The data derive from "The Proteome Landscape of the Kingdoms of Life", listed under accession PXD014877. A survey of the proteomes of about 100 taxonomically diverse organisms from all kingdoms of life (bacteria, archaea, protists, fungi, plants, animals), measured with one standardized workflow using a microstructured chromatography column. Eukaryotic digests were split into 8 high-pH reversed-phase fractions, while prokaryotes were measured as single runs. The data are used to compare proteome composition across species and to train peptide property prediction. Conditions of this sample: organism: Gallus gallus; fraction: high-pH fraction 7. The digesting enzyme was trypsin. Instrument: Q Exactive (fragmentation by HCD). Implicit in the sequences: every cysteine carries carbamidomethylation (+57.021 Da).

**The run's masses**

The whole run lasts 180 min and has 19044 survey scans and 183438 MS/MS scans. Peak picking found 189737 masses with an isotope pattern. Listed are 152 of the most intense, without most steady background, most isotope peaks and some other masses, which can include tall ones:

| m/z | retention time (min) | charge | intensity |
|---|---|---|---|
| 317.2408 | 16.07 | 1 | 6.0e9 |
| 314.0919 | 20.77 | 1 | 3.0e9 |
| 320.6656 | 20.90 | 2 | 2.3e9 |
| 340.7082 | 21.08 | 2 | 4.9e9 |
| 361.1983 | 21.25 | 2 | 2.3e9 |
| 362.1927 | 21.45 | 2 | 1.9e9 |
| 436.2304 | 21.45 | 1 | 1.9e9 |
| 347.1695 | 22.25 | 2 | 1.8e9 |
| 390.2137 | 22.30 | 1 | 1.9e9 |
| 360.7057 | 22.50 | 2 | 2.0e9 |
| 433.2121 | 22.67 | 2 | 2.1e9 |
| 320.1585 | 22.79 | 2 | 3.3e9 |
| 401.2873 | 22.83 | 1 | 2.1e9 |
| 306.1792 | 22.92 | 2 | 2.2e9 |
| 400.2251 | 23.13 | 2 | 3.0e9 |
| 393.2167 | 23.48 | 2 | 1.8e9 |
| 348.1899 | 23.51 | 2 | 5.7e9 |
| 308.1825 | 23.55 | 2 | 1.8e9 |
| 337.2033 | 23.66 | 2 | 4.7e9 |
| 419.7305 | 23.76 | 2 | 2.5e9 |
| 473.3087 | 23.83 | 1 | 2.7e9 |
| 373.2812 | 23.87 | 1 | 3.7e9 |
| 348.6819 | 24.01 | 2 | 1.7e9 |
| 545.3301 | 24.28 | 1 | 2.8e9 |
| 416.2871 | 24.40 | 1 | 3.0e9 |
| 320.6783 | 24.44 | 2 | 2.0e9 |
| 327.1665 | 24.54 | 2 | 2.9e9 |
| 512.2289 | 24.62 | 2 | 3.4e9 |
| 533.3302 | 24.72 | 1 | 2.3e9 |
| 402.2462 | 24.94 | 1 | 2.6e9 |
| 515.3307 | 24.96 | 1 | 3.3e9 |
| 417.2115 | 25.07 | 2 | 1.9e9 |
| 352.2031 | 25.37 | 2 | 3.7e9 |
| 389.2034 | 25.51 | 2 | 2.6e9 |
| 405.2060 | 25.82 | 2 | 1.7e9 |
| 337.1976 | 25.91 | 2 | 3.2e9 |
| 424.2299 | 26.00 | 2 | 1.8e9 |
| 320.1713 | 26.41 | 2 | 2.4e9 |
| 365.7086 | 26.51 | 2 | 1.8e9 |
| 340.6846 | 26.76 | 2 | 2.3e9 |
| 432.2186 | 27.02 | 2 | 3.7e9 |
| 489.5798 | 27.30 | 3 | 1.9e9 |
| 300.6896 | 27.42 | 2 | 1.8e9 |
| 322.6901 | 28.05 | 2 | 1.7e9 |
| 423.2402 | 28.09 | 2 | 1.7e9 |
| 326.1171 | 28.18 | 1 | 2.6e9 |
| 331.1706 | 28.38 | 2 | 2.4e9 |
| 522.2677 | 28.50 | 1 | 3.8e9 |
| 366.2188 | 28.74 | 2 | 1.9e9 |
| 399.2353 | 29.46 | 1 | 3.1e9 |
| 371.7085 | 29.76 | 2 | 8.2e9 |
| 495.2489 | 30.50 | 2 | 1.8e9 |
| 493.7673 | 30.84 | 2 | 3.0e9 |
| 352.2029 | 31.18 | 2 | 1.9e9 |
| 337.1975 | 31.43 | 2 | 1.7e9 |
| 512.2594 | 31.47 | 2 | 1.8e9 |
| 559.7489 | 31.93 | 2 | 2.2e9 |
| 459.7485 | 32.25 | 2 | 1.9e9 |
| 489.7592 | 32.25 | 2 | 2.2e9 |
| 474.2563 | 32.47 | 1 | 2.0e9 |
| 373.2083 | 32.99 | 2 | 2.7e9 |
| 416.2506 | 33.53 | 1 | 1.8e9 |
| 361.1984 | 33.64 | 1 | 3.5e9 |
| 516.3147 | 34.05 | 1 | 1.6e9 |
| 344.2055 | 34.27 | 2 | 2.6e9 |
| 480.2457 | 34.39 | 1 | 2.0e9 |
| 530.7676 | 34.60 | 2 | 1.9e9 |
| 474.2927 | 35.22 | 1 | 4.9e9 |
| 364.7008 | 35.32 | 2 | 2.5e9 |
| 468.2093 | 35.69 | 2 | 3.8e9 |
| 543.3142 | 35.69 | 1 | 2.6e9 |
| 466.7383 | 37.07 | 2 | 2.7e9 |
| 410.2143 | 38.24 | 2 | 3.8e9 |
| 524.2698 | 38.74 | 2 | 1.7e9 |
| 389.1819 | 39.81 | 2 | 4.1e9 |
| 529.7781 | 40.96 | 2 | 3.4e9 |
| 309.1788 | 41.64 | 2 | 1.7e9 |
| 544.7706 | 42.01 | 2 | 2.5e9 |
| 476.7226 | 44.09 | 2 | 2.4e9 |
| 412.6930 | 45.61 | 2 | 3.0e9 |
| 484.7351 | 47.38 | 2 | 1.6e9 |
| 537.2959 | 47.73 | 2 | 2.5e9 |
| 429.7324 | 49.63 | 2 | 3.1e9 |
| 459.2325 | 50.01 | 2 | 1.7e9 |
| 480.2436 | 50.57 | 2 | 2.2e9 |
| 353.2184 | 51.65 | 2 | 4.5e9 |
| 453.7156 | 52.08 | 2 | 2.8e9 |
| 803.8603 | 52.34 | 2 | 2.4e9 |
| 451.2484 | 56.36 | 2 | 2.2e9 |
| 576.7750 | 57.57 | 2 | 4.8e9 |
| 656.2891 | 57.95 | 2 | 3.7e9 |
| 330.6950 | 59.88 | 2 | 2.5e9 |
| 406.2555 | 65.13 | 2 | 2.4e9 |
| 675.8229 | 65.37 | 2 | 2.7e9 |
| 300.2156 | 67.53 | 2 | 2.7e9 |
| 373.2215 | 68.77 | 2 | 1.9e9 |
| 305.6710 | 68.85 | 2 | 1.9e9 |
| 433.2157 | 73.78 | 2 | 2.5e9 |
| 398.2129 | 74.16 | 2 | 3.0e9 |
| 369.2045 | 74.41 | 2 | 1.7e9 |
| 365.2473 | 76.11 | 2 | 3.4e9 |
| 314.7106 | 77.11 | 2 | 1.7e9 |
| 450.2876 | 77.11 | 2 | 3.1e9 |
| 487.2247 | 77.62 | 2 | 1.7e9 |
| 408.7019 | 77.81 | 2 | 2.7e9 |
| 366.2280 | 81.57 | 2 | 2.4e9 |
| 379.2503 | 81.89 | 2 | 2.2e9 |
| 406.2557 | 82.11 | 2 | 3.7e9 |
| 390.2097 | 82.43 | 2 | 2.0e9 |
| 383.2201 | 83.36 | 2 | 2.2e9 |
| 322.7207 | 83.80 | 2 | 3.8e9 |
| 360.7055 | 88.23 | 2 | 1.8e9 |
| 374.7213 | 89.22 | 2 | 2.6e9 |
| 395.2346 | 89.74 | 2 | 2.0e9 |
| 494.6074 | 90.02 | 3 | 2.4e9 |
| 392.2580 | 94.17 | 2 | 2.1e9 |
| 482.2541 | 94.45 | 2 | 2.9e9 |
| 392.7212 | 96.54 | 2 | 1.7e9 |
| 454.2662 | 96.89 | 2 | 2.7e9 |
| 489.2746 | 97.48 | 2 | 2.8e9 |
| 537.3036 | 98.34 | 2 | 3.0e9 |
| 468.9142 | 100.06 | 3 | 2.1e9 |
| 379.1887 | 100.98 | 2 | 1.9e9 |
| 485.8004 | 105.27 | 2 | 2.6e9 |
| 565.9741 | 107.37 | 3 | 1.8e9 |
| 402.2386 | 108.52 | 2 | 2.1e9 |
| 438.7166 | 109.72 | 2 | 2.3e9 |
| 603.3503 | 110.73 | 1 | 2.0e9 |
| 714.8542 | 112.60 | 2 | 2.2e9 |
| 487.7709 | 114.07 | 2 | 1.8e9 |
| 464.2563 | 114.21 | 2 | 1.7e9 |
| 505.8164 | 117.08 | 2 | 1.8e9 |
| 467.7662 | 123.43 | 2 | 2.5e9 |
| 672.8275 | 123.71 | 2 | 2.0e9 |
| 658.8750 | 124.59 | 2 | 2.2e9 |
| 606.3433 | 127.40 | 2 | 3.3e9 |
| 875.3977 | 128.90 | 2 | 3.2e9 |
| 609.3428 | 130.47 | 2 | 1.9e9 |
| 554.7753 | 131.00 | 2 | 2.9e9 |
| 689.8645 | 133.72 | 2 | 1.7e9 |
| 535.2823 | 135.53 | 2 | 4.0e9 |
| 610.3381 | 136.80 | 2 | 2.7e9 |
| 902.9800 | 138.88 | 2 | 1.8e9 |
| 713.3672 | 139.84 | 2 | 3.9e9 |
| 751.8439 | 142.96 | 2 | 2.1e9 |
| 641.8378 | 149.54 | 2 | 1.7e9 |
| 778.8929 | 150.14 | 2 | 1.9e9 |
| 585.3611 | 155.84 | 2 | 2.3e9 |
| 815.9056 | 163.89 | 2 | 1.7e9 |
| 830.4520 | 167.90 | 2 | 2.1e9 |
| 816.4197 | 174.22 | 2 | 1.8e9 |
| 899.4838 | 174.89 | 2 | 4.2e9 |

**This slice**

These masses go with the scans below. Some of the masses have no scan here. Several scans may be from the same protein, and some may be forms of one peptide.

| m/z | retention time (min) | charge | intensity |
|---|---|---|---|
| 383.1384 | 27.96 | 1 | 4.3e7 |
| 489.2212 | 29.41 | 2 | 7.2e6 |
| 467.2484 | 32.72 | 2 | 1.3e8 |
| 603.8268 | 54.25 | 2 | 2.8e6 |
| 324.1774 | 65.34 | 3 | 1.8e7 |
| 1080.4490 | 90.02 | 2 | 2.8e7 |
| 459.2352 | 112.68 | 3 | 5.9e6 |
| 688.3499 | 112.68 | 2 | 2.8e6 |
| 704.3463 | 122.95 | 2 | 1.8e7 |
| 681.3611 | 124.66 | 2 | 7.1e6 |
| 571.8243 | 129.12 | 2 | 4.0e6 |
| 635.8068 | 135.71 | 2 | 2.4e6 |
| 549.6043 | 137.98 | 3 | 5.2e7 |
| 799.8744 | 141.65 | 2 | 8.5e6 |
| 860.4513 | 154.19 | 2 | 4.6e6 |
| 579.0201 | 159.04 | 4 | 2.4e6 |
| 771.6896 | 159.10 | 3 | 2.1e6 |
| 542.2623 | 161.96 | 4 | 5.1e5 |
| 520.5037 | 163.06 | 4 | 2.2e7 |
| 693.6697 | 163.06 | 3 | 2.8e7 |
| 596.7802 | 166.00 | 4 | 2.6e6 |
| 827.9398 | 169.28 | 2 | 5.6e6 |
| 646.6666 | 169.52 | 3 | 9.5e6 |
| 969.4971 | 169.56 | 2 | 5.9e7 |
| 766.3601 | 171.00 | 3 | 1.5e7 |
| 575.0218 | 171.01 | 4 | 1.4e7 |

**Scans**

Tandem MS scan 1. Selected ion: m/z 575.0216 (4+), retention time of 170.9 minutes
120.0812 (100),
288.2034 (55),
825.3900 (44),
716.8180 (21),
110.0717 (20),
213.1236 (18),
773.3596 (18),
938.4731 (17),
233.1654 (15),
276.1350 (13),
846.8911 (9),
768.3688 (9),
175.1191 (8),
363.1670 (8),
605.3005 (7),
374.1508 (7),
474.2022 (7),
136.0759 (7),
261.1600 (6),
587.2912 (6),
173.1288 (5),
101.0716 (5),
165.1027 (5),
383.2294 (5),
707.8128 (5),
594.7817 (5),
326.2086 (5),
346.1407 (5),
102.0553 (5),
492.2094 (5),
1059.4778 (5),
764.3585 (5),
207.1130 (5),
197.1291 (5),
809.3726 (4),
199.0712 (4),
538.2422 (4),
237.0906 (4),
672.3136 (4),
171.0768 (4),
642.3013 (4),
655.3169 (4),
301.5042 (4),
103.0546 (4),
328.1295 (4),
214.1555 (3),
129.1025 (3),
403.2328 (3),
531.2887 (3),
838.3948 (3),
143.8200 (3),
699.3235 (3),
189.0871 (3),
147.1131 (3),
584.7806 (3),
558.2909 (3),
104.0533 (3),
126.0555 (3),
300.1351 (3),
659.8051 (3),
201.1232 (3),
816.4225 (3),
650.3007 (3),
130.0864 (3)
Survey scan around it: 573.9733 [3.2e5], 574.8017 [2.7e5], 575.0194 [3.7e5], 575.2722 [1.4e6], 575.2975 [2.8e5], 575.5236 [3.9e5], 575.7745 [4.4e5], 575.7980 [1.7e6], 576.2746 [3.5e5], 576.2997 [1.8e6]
Identified fragments: 237.0906 = y2, 374.1508 = y3, 672.3136 = y6, 809.3726 = y7, 538.2422 = y9^2+, 594.7817 = y10^2+, 716.8180 = y12^2+, 773.3596 = y13^2+, 846.8911 = y14^2+, 492.2094 = b4, 650.3007 = y11-18^2+, 707.8128 = y12-18^2+, 764.3585 = y13-18^2+, 199.0712 = b2-18, 346.1407 = b3-18, 474.2022 = b4-18, 102.0553 = a1, 189.0871 = a2, 233.1654 = int IF-28, 261.1600 = int IF, 276.1350 = int FQ, 363.1670 = int SFQ, 101.0716 = Q immonium, 104.0533 = M immonium, 110.0717 = H immonium, 120.0812 = F immonium
Call: ESFQIFLDELHEHGQLHSM 99%
Source protein: Pre-mRNA-processing factor 40 homolog A (PRPF40A, O75400, Homo sapiens)

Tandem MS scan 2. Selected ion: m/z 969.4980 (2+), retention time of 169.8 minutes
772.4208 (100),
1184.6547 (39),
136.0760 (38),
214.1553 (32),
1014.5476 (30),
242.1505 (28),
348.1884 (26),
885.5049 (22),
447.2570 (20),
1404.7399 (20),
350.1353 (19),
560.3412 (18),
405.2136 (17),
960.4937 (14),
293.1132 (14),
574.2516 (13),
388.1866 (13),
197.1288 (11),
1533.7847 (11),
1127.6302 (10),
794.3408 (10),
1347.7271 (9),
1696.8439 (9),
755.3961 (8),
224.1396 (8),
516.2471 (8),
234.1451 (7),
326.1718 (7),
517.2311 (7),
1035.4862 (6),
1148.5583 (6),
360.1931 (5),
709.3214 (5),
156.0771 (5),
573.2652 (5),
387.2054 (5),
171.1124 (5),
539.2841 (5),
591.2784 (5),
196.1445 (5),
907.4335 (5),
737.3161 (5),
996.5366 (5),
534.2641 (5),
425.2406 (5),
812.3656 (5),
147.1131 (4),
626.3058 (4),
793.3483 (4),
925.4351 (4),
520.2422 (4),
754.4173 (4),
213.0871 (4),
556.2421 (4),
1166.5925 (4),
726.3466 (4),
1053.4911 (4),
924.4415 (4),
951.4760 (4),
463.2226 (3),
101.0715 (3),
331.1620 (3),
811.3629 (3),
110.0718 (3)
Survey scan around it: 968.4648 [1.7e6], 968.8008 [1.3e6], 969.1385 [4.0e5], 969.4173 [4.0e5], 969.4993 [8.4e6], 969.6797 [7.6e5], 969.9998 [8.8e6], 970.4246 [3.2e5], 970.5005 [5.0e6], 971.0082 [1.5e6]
Identified fragments: 147.1131 = y1, 234.1451 = y2, 348.1884 = y3, 447.2570 = y4, 560.3412 = y5, 772.4208 = y7, 885.5049 = y8, 1014.5476 = y9, 1127.6302 = y10, 1184.6547 = y11, 1347.7271 = y12, 1404.7399 = y13, 1533.7847 = y14, 1696.8439 = y15, 242.1505 = b2, 405.2136 = b3, 591.2784 = b5, 811.3629 = b7, 924.4415 = b8, 1053.4911 = b9, 331.1620 = y3-17, 754.4173 = y7-18, 755.3961 = y7-17, 996.5366 = y9-18, 224.1396 = b2-18, 387.2054 = b3-18, 388.1866 = b3-17, 516.2471 = b4-18, 517.2311 = b4-17, 573.2652 = b5-18, 574.2516 = b5-17, 737.3161 = b6-17, 793.3483 = b7-18, 794.3408 = b7-17, 1035.4862 = b9-18, 1148.5583 = b10-18, 101.0715 = a1, 214.1553 = a2, 960.4937 = p-18^2+, 171.1124 = int GI, 213.0871 = int PD, 293.1132 = int YE, 326.1718 = int IPD, 350.1353 = int YEG, 425.2406 = int PDIV, 463.2226 = int LYEG, 539.2841 = int PDIVN, 136.0760 = Y immonium
Call: QLYEGYGIEIPDIVNSK 99%
Source protein: Translation machinery-associated protein 16 (TMA16, E1BVH6)

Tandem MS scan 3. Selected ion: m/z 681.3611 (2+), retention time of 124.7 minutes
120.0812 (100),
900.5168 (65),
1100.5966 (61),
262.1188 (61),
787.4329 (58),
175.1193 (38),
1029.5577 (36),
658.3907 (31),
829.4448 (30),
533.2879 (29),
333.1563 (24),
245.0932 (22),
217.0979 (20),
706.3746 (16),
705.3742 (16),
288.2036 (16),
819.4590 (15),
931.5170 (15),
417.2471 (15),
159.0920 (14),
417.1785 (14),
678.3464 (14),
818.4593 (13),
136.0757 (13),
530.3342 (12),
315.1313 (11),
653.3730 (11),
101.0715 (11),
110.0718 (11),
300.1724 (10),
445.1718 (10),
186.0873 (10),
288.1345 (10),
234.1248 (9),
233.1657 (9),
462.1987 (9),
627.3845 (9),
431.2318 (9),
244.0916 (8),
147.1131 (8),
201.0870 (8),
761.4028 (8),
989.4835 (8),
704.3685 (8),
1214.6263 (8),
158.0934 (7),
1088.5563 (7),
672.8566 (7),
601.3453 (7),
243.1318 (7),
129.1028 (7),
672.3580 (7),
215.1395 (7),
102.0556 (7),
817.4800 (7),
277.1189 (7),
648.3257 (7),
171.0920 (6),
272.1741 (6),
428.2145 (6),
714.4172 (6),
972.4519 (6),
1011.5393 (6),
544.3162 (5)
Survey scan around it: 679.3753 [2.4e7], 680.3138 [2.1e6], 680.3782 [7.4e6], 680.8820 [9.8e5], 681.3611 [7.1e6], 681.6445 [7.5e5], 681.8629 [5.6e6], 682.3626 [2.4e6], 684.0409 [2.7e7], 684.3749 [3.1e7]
Identified fragments: 175.1193 = y1, 288.2036 = y2, 417.2471 = y3, 530.3342 = y4, 658.3907 = y5, 787.4329 = y6, 900.5168 = y7, 1029.5577 = y8, 1100.5966 = y9, 262.1188 = b2, 333.1563 = b3, 462.1987 = b4, 158.0934 = y1-17, 245.0932 = b2-17, 445.1718 = b4-17, 234.1248 = a2, 672.3580 = p-18^2+, 186.0873 = int NA, 201.0870 = int AE, 315.1313 = int NAE, 428.2145 = int NAEL, 101.0715 = Q immonium, 102.0556 = E immonium, 120.0812 = F immonium, 672.8566 = p-18^2+ isotope
Call: FNAELEQIELR 90%
Source protein: Translation machinery-associated protein 16 (TMA16, E1BVH6)

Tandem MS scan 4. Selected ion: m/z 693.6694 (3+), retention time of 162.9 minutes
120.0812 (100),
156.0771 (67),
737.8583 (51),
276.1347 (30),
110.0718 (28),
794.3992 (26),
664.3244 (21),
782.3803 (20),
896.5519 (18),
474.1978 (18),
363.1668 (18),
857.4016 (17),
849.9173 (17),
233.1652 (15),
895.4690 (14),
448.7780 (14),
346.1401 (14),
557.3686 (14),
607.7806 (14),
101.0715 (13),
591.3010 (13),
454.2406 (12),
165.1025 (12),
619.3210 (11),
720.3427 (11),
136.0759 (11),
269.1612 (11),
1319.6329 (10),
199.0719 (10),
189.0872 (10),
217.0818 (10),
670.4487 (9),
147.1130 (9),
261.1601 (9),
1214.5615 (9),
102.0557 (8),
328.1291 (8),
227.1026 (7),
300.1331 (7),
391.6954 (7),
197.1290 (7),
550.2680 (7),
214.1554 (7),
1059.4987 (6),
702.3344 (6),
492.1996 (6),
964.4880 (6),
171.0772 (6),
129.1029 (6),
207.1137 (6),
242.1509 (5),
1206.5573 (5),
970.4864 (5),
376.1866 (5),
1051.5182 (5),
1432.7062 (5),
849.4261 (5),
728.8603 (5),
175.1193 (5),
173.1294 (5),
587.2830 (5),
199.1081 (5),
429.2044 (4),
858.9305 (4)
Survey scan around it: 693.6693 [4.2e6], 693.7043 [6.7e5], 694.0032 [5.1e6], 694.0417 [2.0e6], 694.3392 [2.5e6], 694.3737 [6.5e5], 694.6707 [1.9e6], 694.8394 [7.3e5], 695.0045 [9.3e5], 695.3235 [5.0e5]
Relative to scan 1, the neutral mass is about 218.07 Da lighter. Moved by the same mass, divided by the ion's charge: that scan's y3 to 156.0771 (y1 here), y6 to 454.2406 (y4 here), y7 to 591.3010 (y5 here), y9^2+ to 429.2044 (y7^2+ here), y12^2+ to 607.7806 (y10^2+ here).
Identified fragments: 156.0771 = y1, 269.1612 = y2, 454.2406 = y4, 591.3010 = y5, 720.3427 = y6, 857.4016 = y7, 429.2044 = y7^2+, 970.4864 = y8, 550.2680 = y9^2+, 1214.5615 = y10, 607.7806 = y10^2+, 664.3244 = y11^2+, 737.8583 = y12^2+, 794.3992 = y13^2+, 217.0818 = b2, 702.3344 = y6-18, 849.4261 = y14-18^2+, 849.9173 = y14-17^2+, 199.0719 = b2-18, 346.1401 = b3-18, 474.1978 = b4-18, 587.2830 = b5-18, 102.0557 = a1, 189.0872 = a2, 214.1554 = int QI-28, 233.1652 = int IF-28, 242.1509 = int QI, 261.1601 = int IF, 276.1347 = int FQ, 363.1668 = int SFQ, 376.1866 = int FLD, 101.0715 = Q immonium, 110.0718 = H immonium, 120.0812 = F immonium
Call: ESFQIFLDELHEHGQLH 99%
Source protein: Pre-mRNA-processing factor 40 homolog A (PRPF40A, O75400, Homo sapiens)

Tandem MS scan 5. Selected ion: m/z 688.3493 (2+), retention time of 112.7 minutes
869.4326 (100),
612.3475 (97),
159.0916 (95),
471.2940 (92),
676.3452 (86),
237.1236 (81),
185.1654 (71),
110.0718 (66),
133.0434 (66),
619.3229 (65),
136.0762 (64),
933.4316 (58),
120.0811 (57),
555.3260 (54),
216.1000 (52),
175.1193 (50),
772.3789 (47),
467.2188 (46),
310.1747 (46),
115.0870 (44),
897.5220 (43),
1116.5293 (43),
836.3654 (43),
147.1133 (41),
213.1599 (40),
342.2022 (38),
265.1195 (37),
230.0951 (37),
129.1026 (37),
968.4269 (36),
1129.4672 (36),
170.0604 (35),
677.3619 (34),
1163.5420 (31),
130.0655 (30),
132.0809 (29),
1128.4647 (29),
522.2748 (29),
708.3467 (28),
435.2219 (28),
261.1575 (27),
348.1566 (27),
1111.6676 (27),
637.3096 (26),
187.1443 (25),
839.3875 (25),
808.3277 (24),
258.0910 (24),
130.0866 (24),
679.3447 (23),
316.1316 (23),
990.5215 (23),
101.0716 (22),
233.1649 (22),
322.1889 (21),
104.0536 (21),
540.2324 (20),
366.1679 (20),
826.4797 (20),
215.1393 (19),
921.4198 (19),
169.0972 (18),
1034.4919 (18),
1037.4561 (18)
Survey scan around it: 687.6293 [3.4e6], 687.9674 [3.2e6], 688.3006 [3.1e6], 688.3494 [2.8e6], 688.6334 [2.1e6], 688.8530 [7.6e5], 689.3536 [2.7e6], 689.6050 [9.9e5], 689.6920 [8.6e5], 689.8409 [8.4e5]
Identified fragments: 147.1133 = y1, 310.1747 = y2, 540.2324 = y4, 808.3277 = y6, 921.4198 = y7, 1034.4919 = y8, 1163.5420 = y9, 213.1599 = b2, 342.2022 = b3, 129.1026 = y1-18, 130.0866 = y1-17, 185.1654 = a2, 679.3447 = p-18^2+, 104.0536 = M immonium, 110.0718 = H immonium, 136.0762 = Y immonium
Call: LVELLMHN[Deamidated]DYK 90%
Source protein: Importin subunit alpha-5 (KPNA1, Q5ZML1) (or a close relative)

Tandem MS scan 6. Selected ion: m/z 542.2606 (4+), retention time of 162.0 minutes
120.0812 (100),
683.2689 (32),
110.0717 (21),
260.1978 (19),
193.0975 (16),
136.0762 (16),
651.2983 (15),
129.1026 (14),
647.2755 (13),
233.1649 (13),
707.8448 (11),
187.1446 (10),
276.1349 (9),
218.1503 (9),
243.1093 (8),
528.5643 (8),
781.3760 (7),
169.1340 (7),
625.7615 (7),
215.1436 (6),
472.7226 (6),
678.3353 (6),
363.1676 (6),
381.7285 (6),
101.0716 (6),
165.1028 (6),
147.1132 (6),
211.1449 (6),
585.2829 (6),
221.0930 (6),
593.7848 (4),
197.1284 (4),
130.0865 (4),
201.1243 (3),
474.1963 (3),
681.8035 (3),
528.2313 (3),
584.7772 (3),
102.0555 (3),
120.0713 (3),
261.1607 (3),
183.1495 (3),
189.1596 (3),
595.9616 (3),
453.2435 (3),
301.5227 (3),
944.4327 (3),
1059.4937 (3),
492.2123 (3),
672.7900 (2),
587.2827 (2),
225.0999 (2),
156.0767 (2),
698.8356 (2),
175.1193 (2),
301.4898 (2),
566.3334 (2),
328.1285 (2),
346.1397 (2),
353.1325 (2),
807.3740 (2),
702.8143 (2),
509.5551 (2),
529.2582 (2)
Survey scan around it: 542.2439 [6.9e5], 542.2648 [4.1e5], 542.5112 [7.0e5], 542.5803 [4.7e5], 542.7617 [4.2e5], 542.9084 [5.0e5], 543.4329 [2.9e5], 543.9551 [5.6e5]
Against scan 4, the neutral mass is about 87.03 Da heavier. Shifted by that mass, divided by the ion's charge: that scan's y1 to 243.1093 (y2 here), y5 to 678.3353 (y6 here), y6 to 807.3740 (y7 here), y7 to 944.4327 (y8 here), y7^2+ to 472.7226 (y8^2+ here).
Identified fragments: 243.1093 = y2, 678.3353 = y6, 807.3740 = y7, 944.4327 = y8, 472.7226 = y8^2+, 529.2582 = y9^2+, 593.7848 = y10^2+, 651.2983 = y11^2+, 707.8448 = y12^2+, 781.3760 = y13^2+, 492.2123 = b4, 225.0999 = y2-18, 584.7772 = y10-18^2+, 698.8356 = y12-18^2+, 346.1397 = b3-18, 474.1963 = b4-18, 587.2827 = b5-18, 102.0555 = a1, 233.1649 = int IF-28, 261.1607 = int IF, 276.1349 = int FQ, 363.1676 = int SFQ, 101.0716 = Q immonium, 110.0717 = H immonium, 120.0812 = F immonium
Call: ESFQIFLDELHEHGQLHS 99%
Source protein: Pre-mRNA-processing factor 40 homolog A (PRPF40A, O75400, Homo sapiens)

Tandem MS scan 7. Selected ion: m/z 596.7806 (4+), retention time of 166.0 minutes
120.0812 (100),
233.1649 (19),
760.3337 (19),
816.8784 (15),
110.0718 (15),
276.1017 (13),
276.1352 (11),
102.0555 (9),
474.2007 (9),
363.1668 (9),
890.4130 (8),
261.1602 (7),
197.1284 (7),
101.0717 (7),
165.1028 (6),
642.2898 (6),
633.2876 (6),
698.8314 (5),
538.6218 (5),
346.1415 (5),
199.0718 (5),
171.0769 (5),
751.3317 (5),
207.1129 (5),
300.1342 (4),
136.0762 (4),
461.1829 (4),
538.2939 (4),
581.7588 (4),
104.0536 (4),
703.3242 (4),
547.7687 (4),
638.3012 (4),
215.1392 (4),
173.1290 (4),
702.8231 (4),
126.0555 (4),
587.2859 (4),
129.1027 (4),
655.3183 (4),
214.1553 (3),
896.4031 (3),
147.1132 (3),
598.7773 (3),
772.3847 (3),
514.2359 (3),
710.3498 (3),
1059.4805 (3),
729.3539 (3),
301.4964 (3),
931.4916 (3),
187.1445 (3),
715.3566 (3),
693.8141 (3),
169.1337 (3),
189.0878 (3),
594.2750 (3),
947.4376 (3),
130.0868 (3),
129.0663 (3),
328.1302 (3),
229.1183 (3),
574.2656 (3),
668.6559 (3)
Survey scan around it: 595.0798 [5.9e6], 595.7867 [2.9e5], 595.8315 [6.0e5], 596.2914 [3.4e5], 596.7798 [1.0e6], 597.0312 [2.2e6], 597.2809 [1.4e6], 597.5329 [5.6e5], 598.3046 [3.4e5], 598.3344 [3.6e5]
Compared with scan 1, the neutral mass is about 87.04 Da heavier. Moved by the same mass, divided by the ion's charge: that scan's y3 to 461.1829 (y4 here), y7 to 896.4031 (y8 here), y9^2+ to 581.7588 (y10^2+ here), y10^2+ to 638.3012 (y11^2+ here), y12^2+ to 760.3337 (y13^2+ here).
Identified fragments: 461.1829 = y4, 574.2656 = y5, 896.4031 = y8, 581.7588 = y10^2+, 638.3012 = y11^2+, 702.8231 = y12^2+, 760.3337 = y13^2+, 816.8784 = y14^2+, 890.4130 = y15^2+, 693.8141 = y12-18^2+, 751.3317 = y13-18^2+, 199.0718 = b2-18, 346.1415 = b3-18, 474.2007 = b4-18, 587.2859 = b5-18, 102.0555 = a1, 189.0878 = a2, 229.1183 = int LD, 233.1649 = int IF-28, 261.1602 = int IF, 276.1352 = int FQ, 363.1668 = int SFQ, 101.0717 = Q immonium, 104.0536 = M immonium, 110.0718 = H immonium, 120.0812 = F immonium, 703.3242 = y12^2+ isotope
Call: ESFQIFLDELHEHGQLHSMS 90%
Source protein: Pre-mRNA-processing factor 40 homolog A (PRPF40A, O75400, Homo sapiens)

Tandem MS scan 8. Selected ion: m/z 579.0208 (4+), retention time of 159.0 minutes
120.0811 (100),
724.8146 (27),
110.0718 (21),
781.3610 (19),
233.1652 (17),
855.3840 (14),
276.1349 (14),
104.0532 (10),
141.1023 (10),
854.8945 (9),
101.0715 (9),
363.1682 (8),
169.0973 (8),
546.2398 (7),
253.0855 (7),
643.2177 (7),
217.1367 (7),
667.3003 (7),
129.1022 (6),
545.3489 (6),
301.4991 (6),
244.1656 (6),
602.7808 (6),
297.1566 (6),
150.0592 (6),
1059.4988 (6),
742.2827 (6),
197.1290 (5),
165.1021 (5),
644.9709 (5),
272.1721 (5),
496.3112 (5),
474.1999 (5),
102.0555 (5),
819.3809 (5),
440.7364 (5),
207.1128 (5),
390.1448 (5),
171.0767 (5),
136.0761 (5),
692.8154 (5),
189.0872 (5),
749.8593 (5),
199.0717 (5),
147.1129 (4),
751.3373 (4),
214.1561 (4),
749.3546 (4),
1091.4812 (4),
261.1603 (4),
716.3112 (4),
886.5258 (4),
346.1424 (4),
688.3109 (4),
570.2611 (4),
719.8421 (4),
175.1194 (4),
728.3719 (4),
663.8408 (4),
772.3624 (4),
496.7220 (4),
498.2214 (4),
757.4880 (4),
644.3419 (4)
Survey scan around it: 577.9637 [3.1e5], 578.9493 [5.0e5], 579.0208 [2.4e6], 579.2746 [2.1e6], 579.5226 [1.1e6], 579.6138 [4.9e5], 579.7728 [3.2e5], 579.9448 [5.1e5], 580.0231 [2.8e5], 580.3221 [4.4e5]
Against scan 1, the neutral mass is about 16.00 Da heavier. Shifted by that mass, divided by the ion's charge: that scan's y2 to 253.0855, y3 to 390.1448, y6 to 688.3109, y9^2+ to 546.2398, y10^2+ to 602.7808.
Identified fragments: 253.0855 = y2, 390.1448 = y3, 688.3109 = y6, 1091.4812 = y9, 546.2398 = y9^2+, 602.7808 = y10^2+, 667.3003 = y11^2+, 724.8146 = y12^2+, 781.3610 = y13^2+, 854.8945 = y14^2+, 570.2611 = y14^3+, 692.8154 = y12-64^2+, 716.3112 = y12-17^2+, 749.3546 = y13-64^2+, 772.3624 = y13-18^2+, 199.0717 = b2-18, 346.1424 = b3-18, 474.1999 = b4-18, 102.0555 = a1, 189.0872 = a2, 233.1652 = int IF-28, 261.1603 = int IF, 276.1349 = int FQ, 363.1682 = int SFQ, 101.0715 = Q immonium, 104.0532 = M immonium, 110.0718 = H immonium, 120.0811 = F immonium, 749.8593 = y13-64^2+ isotope
Call: ESFQIFLDELHEHGQLHSM[Oxidation] 99%
Source protein: Pre-mRNA-processing factor 40 homolog A (PRPF40A, O75400, Homo sapiens)

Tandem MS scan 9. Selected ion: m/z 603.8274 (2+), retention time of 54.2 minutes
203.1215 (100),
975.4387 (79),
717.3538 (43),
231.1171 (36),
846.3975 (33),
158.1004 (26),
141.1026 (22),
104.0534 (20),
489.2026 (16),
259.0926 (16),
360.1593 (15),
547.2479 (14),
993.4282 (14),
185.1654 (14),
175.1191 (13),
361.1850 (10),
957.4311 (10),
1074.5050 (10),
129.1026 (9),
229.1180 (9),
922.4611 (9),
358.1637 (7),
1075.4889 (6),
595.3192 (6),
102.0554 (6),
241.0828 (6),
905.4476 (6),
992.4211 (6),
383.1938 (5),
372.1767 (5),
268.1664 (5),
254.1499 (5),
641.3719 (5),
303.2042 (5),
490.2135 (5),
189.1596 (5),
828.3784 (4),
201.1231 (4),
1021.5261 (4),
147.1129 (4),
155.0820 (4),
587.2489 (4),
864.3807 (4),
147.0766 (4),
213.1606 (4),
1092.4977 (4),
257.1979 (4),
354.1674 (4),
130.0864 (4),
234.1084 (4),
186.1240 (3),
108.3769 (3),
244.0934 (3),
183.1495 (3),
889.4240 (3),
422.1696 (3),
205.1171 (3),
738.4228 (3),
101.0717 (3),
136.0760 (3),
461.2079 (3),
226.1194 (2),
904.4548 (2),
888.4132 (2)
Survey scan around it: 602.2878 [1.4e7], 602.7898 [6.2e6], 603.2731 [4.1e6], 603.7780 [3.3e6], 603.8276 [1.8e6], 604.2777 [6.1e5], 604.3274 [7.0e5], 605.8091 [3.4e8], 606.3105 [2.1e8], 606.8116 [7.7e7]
Identified fragments: nothing assigned
Call: unknown

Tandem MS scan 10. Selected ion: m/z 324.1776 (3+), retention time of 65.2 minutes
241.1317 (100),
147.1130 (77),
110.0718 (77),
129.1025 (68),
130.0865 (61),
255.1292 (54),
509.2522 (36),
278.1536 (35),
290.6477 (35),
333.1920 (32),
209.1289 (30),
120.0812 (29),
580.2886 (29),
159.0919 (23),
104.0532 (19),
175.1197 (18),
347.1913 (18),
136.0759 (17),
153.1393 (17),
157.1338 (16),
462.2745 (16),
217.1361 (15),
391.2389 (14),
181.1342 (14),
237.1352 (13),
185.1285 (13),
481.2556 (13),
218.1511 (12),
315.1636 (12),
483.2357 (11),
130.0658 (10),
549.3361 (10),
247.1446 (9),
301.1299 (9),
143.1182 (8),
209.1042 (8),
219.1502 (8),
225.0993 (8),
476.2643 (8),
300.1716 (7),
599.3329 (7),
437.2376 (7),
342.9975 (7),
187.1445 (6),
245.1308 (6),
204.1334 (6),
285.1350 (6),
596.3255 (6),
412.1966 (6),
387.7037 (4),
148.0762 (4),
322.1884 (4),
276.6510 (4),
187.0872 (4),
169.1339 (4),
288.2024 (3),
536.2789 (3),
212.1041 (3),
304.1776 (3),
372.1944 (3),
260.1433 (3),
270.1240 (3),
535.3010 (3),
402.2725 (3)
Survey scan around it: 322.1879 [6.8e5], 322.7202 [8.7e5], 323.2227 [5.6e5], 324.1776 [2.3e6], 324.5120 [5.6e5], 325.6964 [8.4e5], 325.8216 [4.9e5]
Identified fragments: nothing assigned
Call: unidentified

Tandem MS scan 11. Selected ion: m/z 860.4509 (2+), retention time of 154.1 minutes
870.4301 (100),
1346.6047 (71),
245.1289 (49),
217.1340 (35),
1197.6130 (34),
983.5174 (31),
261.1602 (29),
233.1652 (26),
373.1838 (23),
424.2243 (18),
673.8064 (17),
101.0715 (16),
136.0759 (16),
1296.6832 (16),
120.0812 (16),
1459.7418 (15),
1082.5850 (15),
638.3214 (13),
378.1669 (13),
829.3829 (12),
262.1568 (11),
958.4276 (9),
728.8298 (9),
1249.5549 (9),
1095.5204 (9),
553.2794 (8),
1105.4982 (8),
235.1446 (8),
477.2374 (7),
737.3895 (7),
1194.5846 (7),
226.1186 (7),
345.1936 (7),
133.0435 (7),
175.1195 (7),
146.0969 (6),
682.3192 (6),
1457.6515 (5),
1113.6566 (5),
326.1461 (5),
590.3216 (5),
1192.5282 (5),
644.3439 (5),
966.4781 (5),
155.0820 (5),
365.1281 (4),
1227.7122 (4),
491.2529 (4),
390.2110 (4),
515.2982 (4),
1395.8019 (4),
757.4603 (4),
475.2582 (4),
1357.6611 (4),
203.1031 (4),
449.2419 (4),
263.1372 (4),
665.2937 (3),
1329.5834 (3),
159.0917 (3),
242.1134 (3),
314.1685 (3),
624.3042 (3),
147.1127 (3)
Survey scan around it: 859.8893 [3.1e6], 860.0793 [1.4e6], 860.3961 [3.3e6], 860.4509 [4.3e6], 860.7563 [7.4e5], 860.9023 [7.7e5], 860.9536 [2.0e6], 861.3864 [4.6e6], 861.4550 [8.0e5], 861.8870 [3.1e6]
Identified fragments: 175.1195 = y1, 515.2982 = y5, 644.3439 = y6, 870.4301 = y8, 983.5174 = y9, 1082.5850 = y10, 1197.6130 = y11, 1296.6832 = y12, 1459.7418 = y13, 261.1602 = b2, 424.2243 = b3, 638.3214 = b5, 737.3895 = b6, 233.1652 = a2, 378.1669 = int YVD, 477.2374 = int YVDV, 491.2529 = int IYVD, 120.0812 = F immonium, 136.0759 = Y immonium
Call: FIYVDVIPEEAAPTR 99%
Source protein: SAM and SH3 domain containing 3 (SASH3, A0A8V0YIF3)

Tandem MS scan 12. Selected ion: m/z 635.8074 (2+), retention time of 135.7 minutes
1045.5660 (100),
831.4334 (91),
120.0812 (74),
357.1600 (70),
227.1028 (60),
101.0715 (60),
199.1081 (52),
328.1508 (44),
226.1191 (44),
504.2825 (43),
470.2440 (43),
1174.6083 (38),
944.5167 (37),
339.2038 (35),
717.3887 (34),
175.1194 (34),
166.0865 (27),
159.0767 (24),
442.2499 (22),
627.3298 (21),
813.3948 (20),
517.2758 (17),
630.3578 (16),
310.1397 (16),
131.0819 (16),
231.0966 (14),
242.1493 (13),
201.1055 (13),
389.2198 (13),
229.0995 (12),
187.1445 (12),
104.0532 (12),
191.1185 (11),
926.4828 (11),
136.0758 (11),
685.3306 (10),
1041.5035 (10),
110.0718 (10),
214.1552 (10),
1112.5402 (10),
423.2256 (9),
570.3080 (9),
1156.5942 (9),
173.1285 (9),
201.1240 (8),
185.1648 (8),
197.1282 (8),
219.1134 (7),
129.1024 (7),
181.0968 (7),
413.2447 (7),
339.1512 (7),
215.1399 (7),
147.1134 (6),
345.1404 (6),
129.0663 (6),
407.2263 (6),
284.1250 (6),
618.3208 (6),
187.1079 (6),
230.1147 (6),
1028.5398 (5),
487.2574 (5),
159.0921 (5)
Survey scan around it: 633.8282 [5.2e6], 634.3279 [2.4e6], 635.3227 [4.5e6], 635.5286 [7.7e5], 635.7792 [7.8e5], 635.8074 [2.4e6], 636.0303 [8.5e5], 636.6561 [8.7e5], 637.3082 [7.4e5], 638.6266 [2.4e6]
Identified fragments: 175.1194 = y1, 570.3080 = y4, 685.3306 = y5, 813.3948 = y6, 926.4828 = y7, 1041.5035 = y8, 1112.5402 = y9, 159.0767 = b2, 230.1147 = b3, 345.1404 = b4, 131.0819 = a2, 101.0715 = Q immonium, 120.0812 = F immonium
Call: SAADLQDFFTR 95%
Source protein: DnaJ heat shock protein family (Hsp40) member C14 (DNAJC14, A0A8V1A8D6)

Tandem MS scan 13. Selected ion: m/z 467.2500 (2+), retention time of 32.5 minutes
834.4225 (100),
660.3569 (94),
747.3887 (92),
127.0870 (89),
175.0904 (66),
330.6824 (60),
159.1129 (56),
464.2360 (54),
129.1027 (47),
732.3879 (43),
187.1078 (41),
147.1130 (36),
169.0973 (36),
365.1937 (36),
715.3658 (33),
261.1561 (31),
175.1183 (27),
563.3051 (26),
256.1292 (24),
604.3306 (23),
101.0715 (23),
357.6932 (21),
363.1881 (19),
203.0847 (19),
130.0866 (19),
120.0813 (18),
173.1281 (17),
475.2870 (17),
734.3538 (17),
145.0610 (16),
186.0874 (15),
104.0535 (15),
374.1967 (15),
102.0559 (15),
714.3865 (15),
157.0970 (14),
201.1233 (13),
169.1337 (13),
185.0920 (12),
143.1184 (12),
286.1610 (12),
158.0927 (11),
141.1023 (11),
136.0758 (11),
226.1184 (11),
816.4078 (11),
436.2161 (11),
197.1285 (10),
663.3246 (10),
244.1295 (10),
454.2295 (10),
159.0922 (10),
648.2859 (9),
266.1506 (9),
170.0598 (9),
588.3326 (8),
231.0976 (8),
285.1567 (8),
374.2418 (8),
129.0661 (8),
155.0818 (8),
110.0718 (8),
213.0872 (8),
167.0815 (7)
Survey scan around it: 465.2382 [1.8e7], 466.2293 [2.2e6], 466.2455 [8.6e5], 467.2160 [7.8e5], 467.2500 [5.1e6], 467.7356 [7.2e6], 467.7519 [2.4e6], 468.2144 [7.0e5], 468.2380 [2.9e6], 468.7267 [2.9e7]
Identified fragments: 147.1130 = y1, 363.1881 = y3, 464.2360 = y4, 563.3051 = y5, 660.3569 = y6, 330.6824 = y6^2+, 747.3887 = y7, 374.1967 = y7^2+, 834.4225 = y8, 187.1078 = b2, 129.1027 = y1-18, 130.0866 = y1-17, 365.1937 = y7-18^2+, 816.4078 = y8-18, 169.0973 = b2-18, 256.1292 = b3-18, 159.1129 = a2, 157.0970 = int SP-28, 167.0815 = int SP-18, 169.1337 = int PV-28, 173.1281 = int VT-28, 185.0920 = int SP, 197.1285 = int PV, 201.1233 = int VT, 102.0559 = E immonium
Call: VSSPVTSEK 99%
Source protein: SAM and SH3 domain containing 3 (SASH3, A0A8V0YIF3)

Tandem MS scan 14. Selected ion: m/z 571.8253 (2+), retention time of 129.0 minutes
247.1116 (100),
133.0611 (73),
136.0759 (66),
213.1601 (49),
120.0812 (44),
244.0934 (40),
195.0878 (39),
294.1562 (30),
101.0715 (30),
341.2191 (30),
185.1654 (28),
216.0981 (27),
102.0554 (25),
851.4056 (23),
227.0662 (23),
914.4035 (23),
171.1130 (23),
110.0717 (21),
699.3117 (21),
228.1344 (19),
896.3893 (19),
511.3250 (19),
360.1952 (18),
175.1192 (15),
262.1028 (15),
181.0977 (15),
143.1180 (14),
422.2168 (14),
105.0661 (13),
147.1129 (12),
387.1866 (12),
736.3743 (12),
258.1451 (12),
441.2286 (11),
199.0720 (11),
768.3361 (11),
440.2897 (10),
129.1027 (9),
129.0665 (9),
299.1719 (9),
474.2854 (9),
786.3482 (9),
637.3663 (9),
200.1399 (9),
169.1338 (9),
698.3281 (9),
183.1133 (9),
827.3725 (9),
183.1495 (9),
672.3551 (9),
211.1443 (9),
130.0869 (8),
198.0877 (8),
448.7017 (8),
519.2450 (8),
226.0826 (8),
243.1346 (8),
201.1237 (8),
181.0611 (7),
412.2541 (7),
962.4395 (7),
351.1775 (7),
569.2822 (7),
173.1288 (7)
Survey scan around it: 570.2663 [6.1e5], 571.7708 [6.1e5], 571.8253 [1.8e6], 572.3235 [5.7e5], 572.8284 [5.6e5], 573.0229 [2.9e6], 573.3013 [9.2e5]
Identified fragments: 133.0611 = y1, 262.1028 = y2, 519.2450 = y5, 213.1601 = b2, 341.2191 = b3, 440.2897 = b4, 511.3250 = b5, 244.0934 = y2-18, 185.1654 = a2, 258.1451 = int LSG, 299.1719 = int QVA, 387.1866 = int SGLE, 412.2541 = int QVAL, 101.0715 = Q immonium, 102.0554 = E immonium
Call: IVQVALSGLEN 99%
Source protein: Importin subunit alpha-5 (KPNA1, Q5ZML1)

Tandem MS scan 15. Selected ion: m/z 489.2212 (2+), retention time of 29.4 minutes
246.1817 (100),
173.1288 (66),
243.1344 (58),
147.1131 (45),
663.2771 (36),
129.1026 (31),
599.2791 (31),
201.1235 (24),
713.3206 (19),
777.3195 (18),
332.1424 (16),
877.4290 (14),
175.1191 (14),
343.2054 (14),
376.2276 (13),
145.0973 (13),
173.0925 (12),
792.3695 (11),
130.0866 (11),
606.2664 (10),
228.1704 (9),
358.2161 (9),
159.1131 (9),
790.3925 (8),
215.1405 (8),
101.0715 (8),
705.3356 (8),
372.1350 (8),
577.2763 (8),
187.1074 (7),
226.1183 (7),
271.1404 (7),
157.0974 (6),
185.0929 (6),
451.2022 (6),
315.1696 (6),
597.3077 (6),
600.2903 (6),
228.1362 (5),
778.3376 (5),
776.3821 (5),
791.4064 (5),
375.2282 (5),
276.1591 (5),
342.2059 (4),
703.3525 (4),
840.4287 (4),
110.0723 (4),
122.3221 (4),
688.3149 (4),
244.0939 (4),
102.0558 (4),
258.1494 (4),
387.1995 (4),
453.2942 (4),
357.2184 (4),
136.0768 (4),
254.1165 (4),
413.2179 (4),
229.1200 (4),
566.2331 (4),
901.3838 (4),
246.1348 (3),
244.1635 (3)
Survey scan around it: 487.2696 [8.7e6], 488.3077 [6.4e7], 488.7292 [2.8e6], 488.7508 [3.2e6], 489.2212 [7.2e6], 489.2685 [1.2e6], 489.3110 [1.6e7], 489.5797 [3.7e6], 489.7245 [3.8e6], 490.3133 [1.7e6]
Identified fragments: 175.1191 = y1, 451.2022 = y3, 663.2771 = y5, 332.1424 = y5^2+, 777.3195 = y6, 201.1235 = b2, 315.1696 = b3, 387.1995 = y3-64, 599.2791 = y5-64, 713.3206 = y6-64, 173.1288 = a2, 102.0558 = E immonium
Call: SLNPDEM[Oxidation]R 65%
Source protein: Importin subunit alpha-5 (KPNA1, Q5ZML1), if the peptide is right

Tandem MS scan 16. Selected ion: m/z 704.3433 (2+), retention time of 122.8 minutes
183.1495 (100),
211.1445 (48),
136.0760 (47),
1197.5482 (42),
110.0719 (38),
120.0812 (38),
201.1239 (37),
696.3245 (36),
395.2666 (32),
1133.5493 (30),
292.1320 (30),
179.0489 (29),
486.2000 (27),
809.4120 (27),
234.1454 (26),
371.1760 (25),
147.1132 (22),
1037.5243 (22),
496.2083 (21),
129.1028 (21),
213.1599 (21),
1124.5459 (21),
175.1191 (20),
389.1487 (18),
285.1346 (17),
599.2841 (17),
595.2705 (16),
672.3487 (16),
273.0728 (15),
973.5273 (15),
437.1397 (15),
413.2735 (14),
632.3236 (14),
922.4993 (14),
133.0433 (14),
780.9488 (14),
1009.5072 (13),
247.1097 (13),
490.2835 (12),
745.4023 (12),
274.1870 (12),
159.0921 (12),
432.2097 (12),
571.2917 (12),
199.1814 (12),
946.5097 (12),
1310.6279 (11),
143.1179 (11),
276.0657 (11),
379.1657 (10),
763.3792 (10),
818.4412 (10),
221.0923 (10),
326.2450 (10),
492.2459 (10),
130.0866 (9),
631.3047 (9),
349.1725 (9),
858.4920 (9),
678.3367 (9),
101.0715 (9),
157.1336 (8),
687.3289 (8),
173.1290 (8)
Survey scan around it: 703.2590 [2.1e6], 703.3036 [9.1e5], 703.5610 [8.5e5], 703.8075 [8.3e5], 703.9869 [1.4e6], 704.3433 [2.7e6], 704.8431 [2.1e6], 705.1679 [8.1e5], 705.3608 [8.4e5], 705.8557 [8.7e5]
Identified fragments: 147.1132 = y1, 234.1454 = y2, 349.1725 = y3, 496.2083 = y4, 595.2705 = y5, 696.3245 = y6, 809.4120 = y7, 922.4993 = y8, 1037.5243 = y9, 1197.5482 = y10, 1310.6279 = y11, 211.1445 = b2, 371.1760 = b3, 486.2000 = b4, 599.2841 = b5, 129.1028 = y1-18, 130.0866 = y1-17, 432.2097 = y4-64, 632.3236 = y6-64, 858.4920 = y8-64, 973.5273 = y9-64, 1133.5493 = y10-64, 183.1495 = a2, 571.2917 = a5, 672.3487 = p-64^2+, 389.1487 = int LCD, 133.0433 = C(cam) immonium
Call: PLCDLLTVM[Oxidation]DSK 99%
Source protein: Importin subunit alpha-5 (KPNA1, Q5ZML1) (or a close relative)

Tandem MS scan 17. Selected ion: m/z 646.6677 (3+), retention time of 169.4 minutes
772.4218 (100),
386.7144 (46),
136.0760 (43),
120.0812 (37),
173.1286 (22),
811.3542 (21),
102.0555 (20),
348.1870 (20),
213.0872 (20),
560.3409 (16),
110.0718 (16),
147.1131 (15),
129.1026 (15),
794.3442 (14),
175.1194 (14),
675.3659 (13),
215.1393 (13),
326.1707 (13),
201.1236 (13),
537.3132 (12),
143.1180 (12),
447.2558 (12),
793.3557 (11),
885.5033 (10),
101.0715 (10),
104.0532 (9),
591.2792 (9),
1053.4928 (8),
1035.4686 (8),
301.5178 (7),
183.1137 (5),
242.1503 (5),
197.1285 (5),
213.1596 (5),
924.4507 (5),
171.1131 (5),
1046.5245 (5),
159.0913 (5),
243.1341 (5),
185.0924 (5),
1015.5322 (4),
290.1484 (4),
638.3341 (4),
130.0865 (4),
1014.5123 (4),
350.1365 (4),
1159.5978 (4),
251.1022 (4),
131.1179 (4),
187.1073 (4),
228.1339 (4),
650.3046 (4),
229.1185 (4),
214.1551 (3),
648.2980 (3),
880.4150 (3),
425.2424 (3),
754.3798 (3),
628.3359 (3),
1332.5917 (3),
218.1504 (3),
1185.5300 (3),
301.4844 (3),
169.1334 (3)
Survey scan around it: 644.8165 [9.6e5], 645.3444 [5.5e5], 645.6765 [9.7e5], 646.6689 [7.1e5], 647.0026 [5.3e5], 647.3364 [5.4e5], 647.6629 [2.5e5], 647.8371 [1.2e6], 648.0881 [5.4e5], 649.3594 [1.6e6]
Same neutral mass as scan 2, at another charge and at about the same time. Shared peaks include that scan's b8, b9, y1, y3, y4, y5, y7 and y8.
Identified fragments: 147.1131 = y1, 348.1870 = y3, 447.2558 = y4, 560.3409 = y5, 675.3659 = y6, 772.4218 = y7, 386.7144 = y7^2+, 885.5033 = y8, 242.1503 = b2, 591.2792 = b5, 811.3542 = b7, 924.4507 = b8, 1053.4928 = b9, 129.1026 = y1-18, 130.0865 = y1-17, 793.3557 = b7-18, 794.3442 = b7-17, 1035.4686 = b9-18, 101.0715 = a1, 214.1551 = a2, 143.1180 = int GI-28, 171.1131 = int GI, 185.0924 = int PD-28, 201.1236 = int DI-28, 213.0872 = int PD, 213.1596 = int IV, 215.1393 = int IE-28, 229.1185 = int DI, 243.1341 = int IE, 326.1707 = int IPD, 350.1365 = int YEG, 425.2424 = int PDIV, 102.0555 = E immonium, 136.0760 = Y immonium
Call: QLYEGYGIEIPDIVNSK 99%
Source protein: Translation machinery-associated protein 16 (TMA16, E1BVH6)

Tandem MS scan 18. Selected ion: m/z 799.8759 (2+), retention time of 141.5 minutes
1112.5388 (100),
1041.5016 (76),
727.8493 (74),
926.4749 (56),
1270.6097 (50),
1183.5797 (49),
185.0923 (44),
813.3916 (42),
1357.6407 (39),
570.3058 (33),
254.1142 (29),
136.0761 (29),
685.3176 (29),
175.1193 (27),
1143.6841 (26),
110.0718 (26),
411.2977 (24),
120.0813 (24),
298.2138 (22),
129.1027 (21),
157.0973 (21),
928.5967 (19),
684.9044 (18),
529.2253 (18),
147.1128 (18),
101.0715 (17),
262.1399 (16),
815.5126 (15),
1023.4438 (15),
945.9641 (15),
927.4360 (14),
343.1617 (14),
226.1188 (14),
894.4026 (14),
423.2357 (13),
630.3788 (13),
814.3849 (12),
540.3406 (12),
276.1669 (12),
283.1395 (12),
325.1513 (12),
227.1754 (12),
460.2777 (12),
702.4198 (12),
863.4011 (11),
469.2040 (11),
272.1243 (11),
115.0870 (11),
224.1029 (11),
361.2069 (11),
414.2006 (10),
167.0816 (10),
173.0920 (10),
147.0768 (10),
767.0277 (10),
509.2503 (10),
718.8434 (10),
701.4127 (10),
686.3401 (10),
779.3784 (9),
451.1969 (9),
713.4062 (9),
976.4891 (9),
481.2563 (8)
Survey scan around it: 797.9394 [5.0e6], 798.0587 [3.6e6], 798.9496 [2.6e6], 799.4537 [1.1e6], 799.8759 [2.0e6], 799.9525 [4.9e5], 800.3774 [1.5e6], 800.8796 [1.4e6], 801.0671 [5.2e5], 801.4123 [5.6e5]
Against scan 12, this peptide measures about 328.14 Da heavier. Shared peaks include that scan's y1, y4, y6, y7, y8 and y9.
Identified fragments: 175.1193 = y1, 276.1669 = y2, 423.2357 = y3, 570.3058 = y4, 813.3916 = y6, 926.4749 = y7, 1041.5016 = y8, 1112.5388 = y9, 1183.5797 = y10, 1270.6097 = y11, 1357.6407 = y12, 727.8493 = y13^2+, 718.8434 = y13-18^2+, 224.1029 = b3-18, 469.2040 = b6-18, 157.0973 = int SP-28, 167.0816 = int SP-18, 185.0923 = int SP, 254.1142 = int SPS-18, 272.1243 = int SPS, 343.1617 = int PSSA, 414.2006 = int PSSAA, 529.2253 = int PSSAAD, 101.0715 = Q immonium, 120.0813 = F immonium
Call: GSPSSAADLQDFFTR 99%
Source protein: DnaJ heat shock protein family (Hsp40) member C14 (DNAJC14, A0A8V1A8D6)

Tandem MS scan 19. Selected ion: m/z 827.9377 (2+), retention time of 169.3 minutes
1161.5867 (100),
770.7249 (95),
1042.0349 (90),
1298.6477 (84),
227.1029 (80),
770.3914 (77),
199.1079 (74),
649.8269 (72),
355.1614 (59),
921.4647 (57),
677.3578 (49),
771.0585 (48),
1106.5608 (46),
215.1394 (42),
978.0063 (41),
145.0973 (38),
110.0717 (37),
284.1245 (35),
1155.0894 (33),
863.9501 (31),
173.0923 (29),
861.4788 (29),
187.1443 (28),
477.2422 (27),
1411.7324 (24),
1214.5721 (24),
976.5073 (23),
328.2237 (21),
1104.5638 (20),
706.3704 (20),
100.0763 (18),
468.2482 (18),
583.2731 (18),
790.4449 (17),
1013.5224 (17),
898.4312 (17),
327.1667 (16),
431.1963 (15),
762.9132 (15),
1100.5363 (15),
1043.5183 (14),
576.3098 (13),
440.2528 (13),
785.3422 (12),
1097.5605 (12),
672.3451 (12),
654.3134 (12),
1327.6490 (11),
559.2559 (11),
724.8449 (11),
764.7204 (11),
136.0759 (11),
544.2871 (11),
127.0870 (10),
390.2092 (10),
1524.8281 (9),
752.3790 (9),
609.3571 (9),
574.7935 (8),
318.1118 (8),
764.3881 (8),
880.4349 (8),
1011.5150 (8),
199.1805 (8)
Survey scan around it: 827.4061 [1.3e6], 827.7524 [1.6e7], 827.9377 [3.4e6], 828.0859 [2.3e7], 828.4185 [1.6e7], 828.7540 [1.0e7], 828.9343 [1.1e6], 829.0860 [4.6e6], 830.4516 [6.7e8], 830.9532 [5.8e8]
Identified fragments: 752.3790 = y6, 880.4349 = y7, 1043.5183 = y8, 1100.5363 = y9, 1214.5721 = y10, 1327.6490 = y11, 215.1394 = b2, 328.2237 = b3, 187.1443 = a2, 136.0759 = Y immonium
Call: TLLLNGYQTLEDFK 90%
Source protein: SAM and SH3 domain containing 3 (SASH3, A0A8V0YIF3)

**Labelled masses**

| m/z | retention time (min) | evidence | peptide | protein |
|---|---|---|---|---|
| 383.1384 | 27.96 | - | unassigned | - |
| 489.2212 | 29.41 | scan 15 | SLNPDEM[Oxidation]R (uncertain) | KPNA1, if the peptide is right |
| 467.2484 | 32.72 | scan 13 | VSSPVTSEK | SASH3 |
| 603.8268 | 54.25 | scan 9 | unassigned | - |
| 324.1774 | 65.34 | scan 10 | unassigned | - |
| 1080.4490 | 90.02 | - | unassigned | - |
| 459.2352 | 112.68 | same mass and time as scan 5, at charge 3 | LVELLMHN[Deamidated]DYK | KPNA1 (or a close relative) |
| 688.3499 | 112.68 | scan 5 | LVELLMHN[Deamidated]DYK | KPNA1 (or a close relative) |
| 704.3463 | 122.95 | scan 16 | PLCDLLTVM[Oxidation]DSK | KPNA1 (or a close relative) |
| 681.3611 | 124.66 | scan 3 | FNAELEQIELR | TMA16 |
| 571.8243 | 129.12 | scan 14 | IVQVALSGLEN | KPNA1 |
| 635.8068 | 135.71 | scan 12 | SAADLQDFFTR | DNAJC14 |
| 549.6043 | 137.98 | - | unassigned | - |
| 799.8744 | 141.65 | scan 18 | GSPSSAADLQDFFTR | DNAJC14 |
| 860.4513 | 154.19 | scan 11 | FIYVDVIPEEAAPTR | SASH3 |
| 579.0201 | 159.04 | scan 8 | ESFQIFLDELHEHGQLHSM[Oxidation] | PRPF40A |
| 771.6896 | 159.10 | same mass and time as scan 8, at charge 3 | ESFQIFLDELHEHGQLHSM[Oxidation] | PRPF40A |
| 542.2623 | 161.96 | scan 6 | ESFQIFLDELHEHGQLHS | PRPF40A |
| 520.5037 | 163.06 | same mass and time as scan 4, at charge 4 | ESFQIFLDELHEHGQLH | PRPF40A |
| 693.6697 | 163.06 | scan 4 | ESFQIFLDELHEHGQLH | PRPF40A |
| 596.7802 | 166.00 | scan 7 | ESFQIFLDELHEHGQLHSMS | PRPF40A |
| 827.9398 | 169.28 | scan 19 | TLLLNGYQTLEDFK | SASH3 |
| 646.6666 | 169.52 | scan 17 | QLYEGYGIEIPDIVNSK | TMA16 |
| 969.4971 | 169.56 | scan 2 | QLYEGYGIEIPDIVNSK | TMA16 |
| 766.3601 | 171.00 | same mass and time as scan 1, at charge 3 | ESFQIFLDELHEHGQLHSM | PRPF40A |
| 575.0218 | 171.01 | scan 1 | ESFQIFLDELHEHGQLHSM | PRPF40A |

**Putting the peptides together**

- Scans 1, 4, 6, 7 and 8: 4 peptides of Pre-mRNA-processing factor 40 homolog A (PRPF40A, O75400, Homo sapiens). These scans cover residues 612-631 of its 957 residues.
- Scans 2, 3 and 17: 2 peptides of Translation machinery-associated protein 16 (TMA16, E1BVH6). These scans cover residues 85-95 and 122-138 of its 190 residues.
- Scans 5, 14 and 16: 3 peptides of Importin subunit alpha-5 (KPNA1, Q5ZML1). These scans cover residues 301-311 and 427-449 of its 538 residues. 2 of the peptides could also come from a close relative. Scan 15 may belong here too.
- Scans 11, 13 and 19: 3 peptides of SAM and SH3 domain containing 3 (SASH3, A0A8V0YIF3). These scans cover residues 35-43, 229-243 and 297-310 of its 404 residues.
- Scans 12 and 18: 2 peptides of DnaJ heat shock protein family (Hsp40) member C14 (DNAJC14, A0A8V1A8D6). These scans cover residues 230-244 of its 299 residues.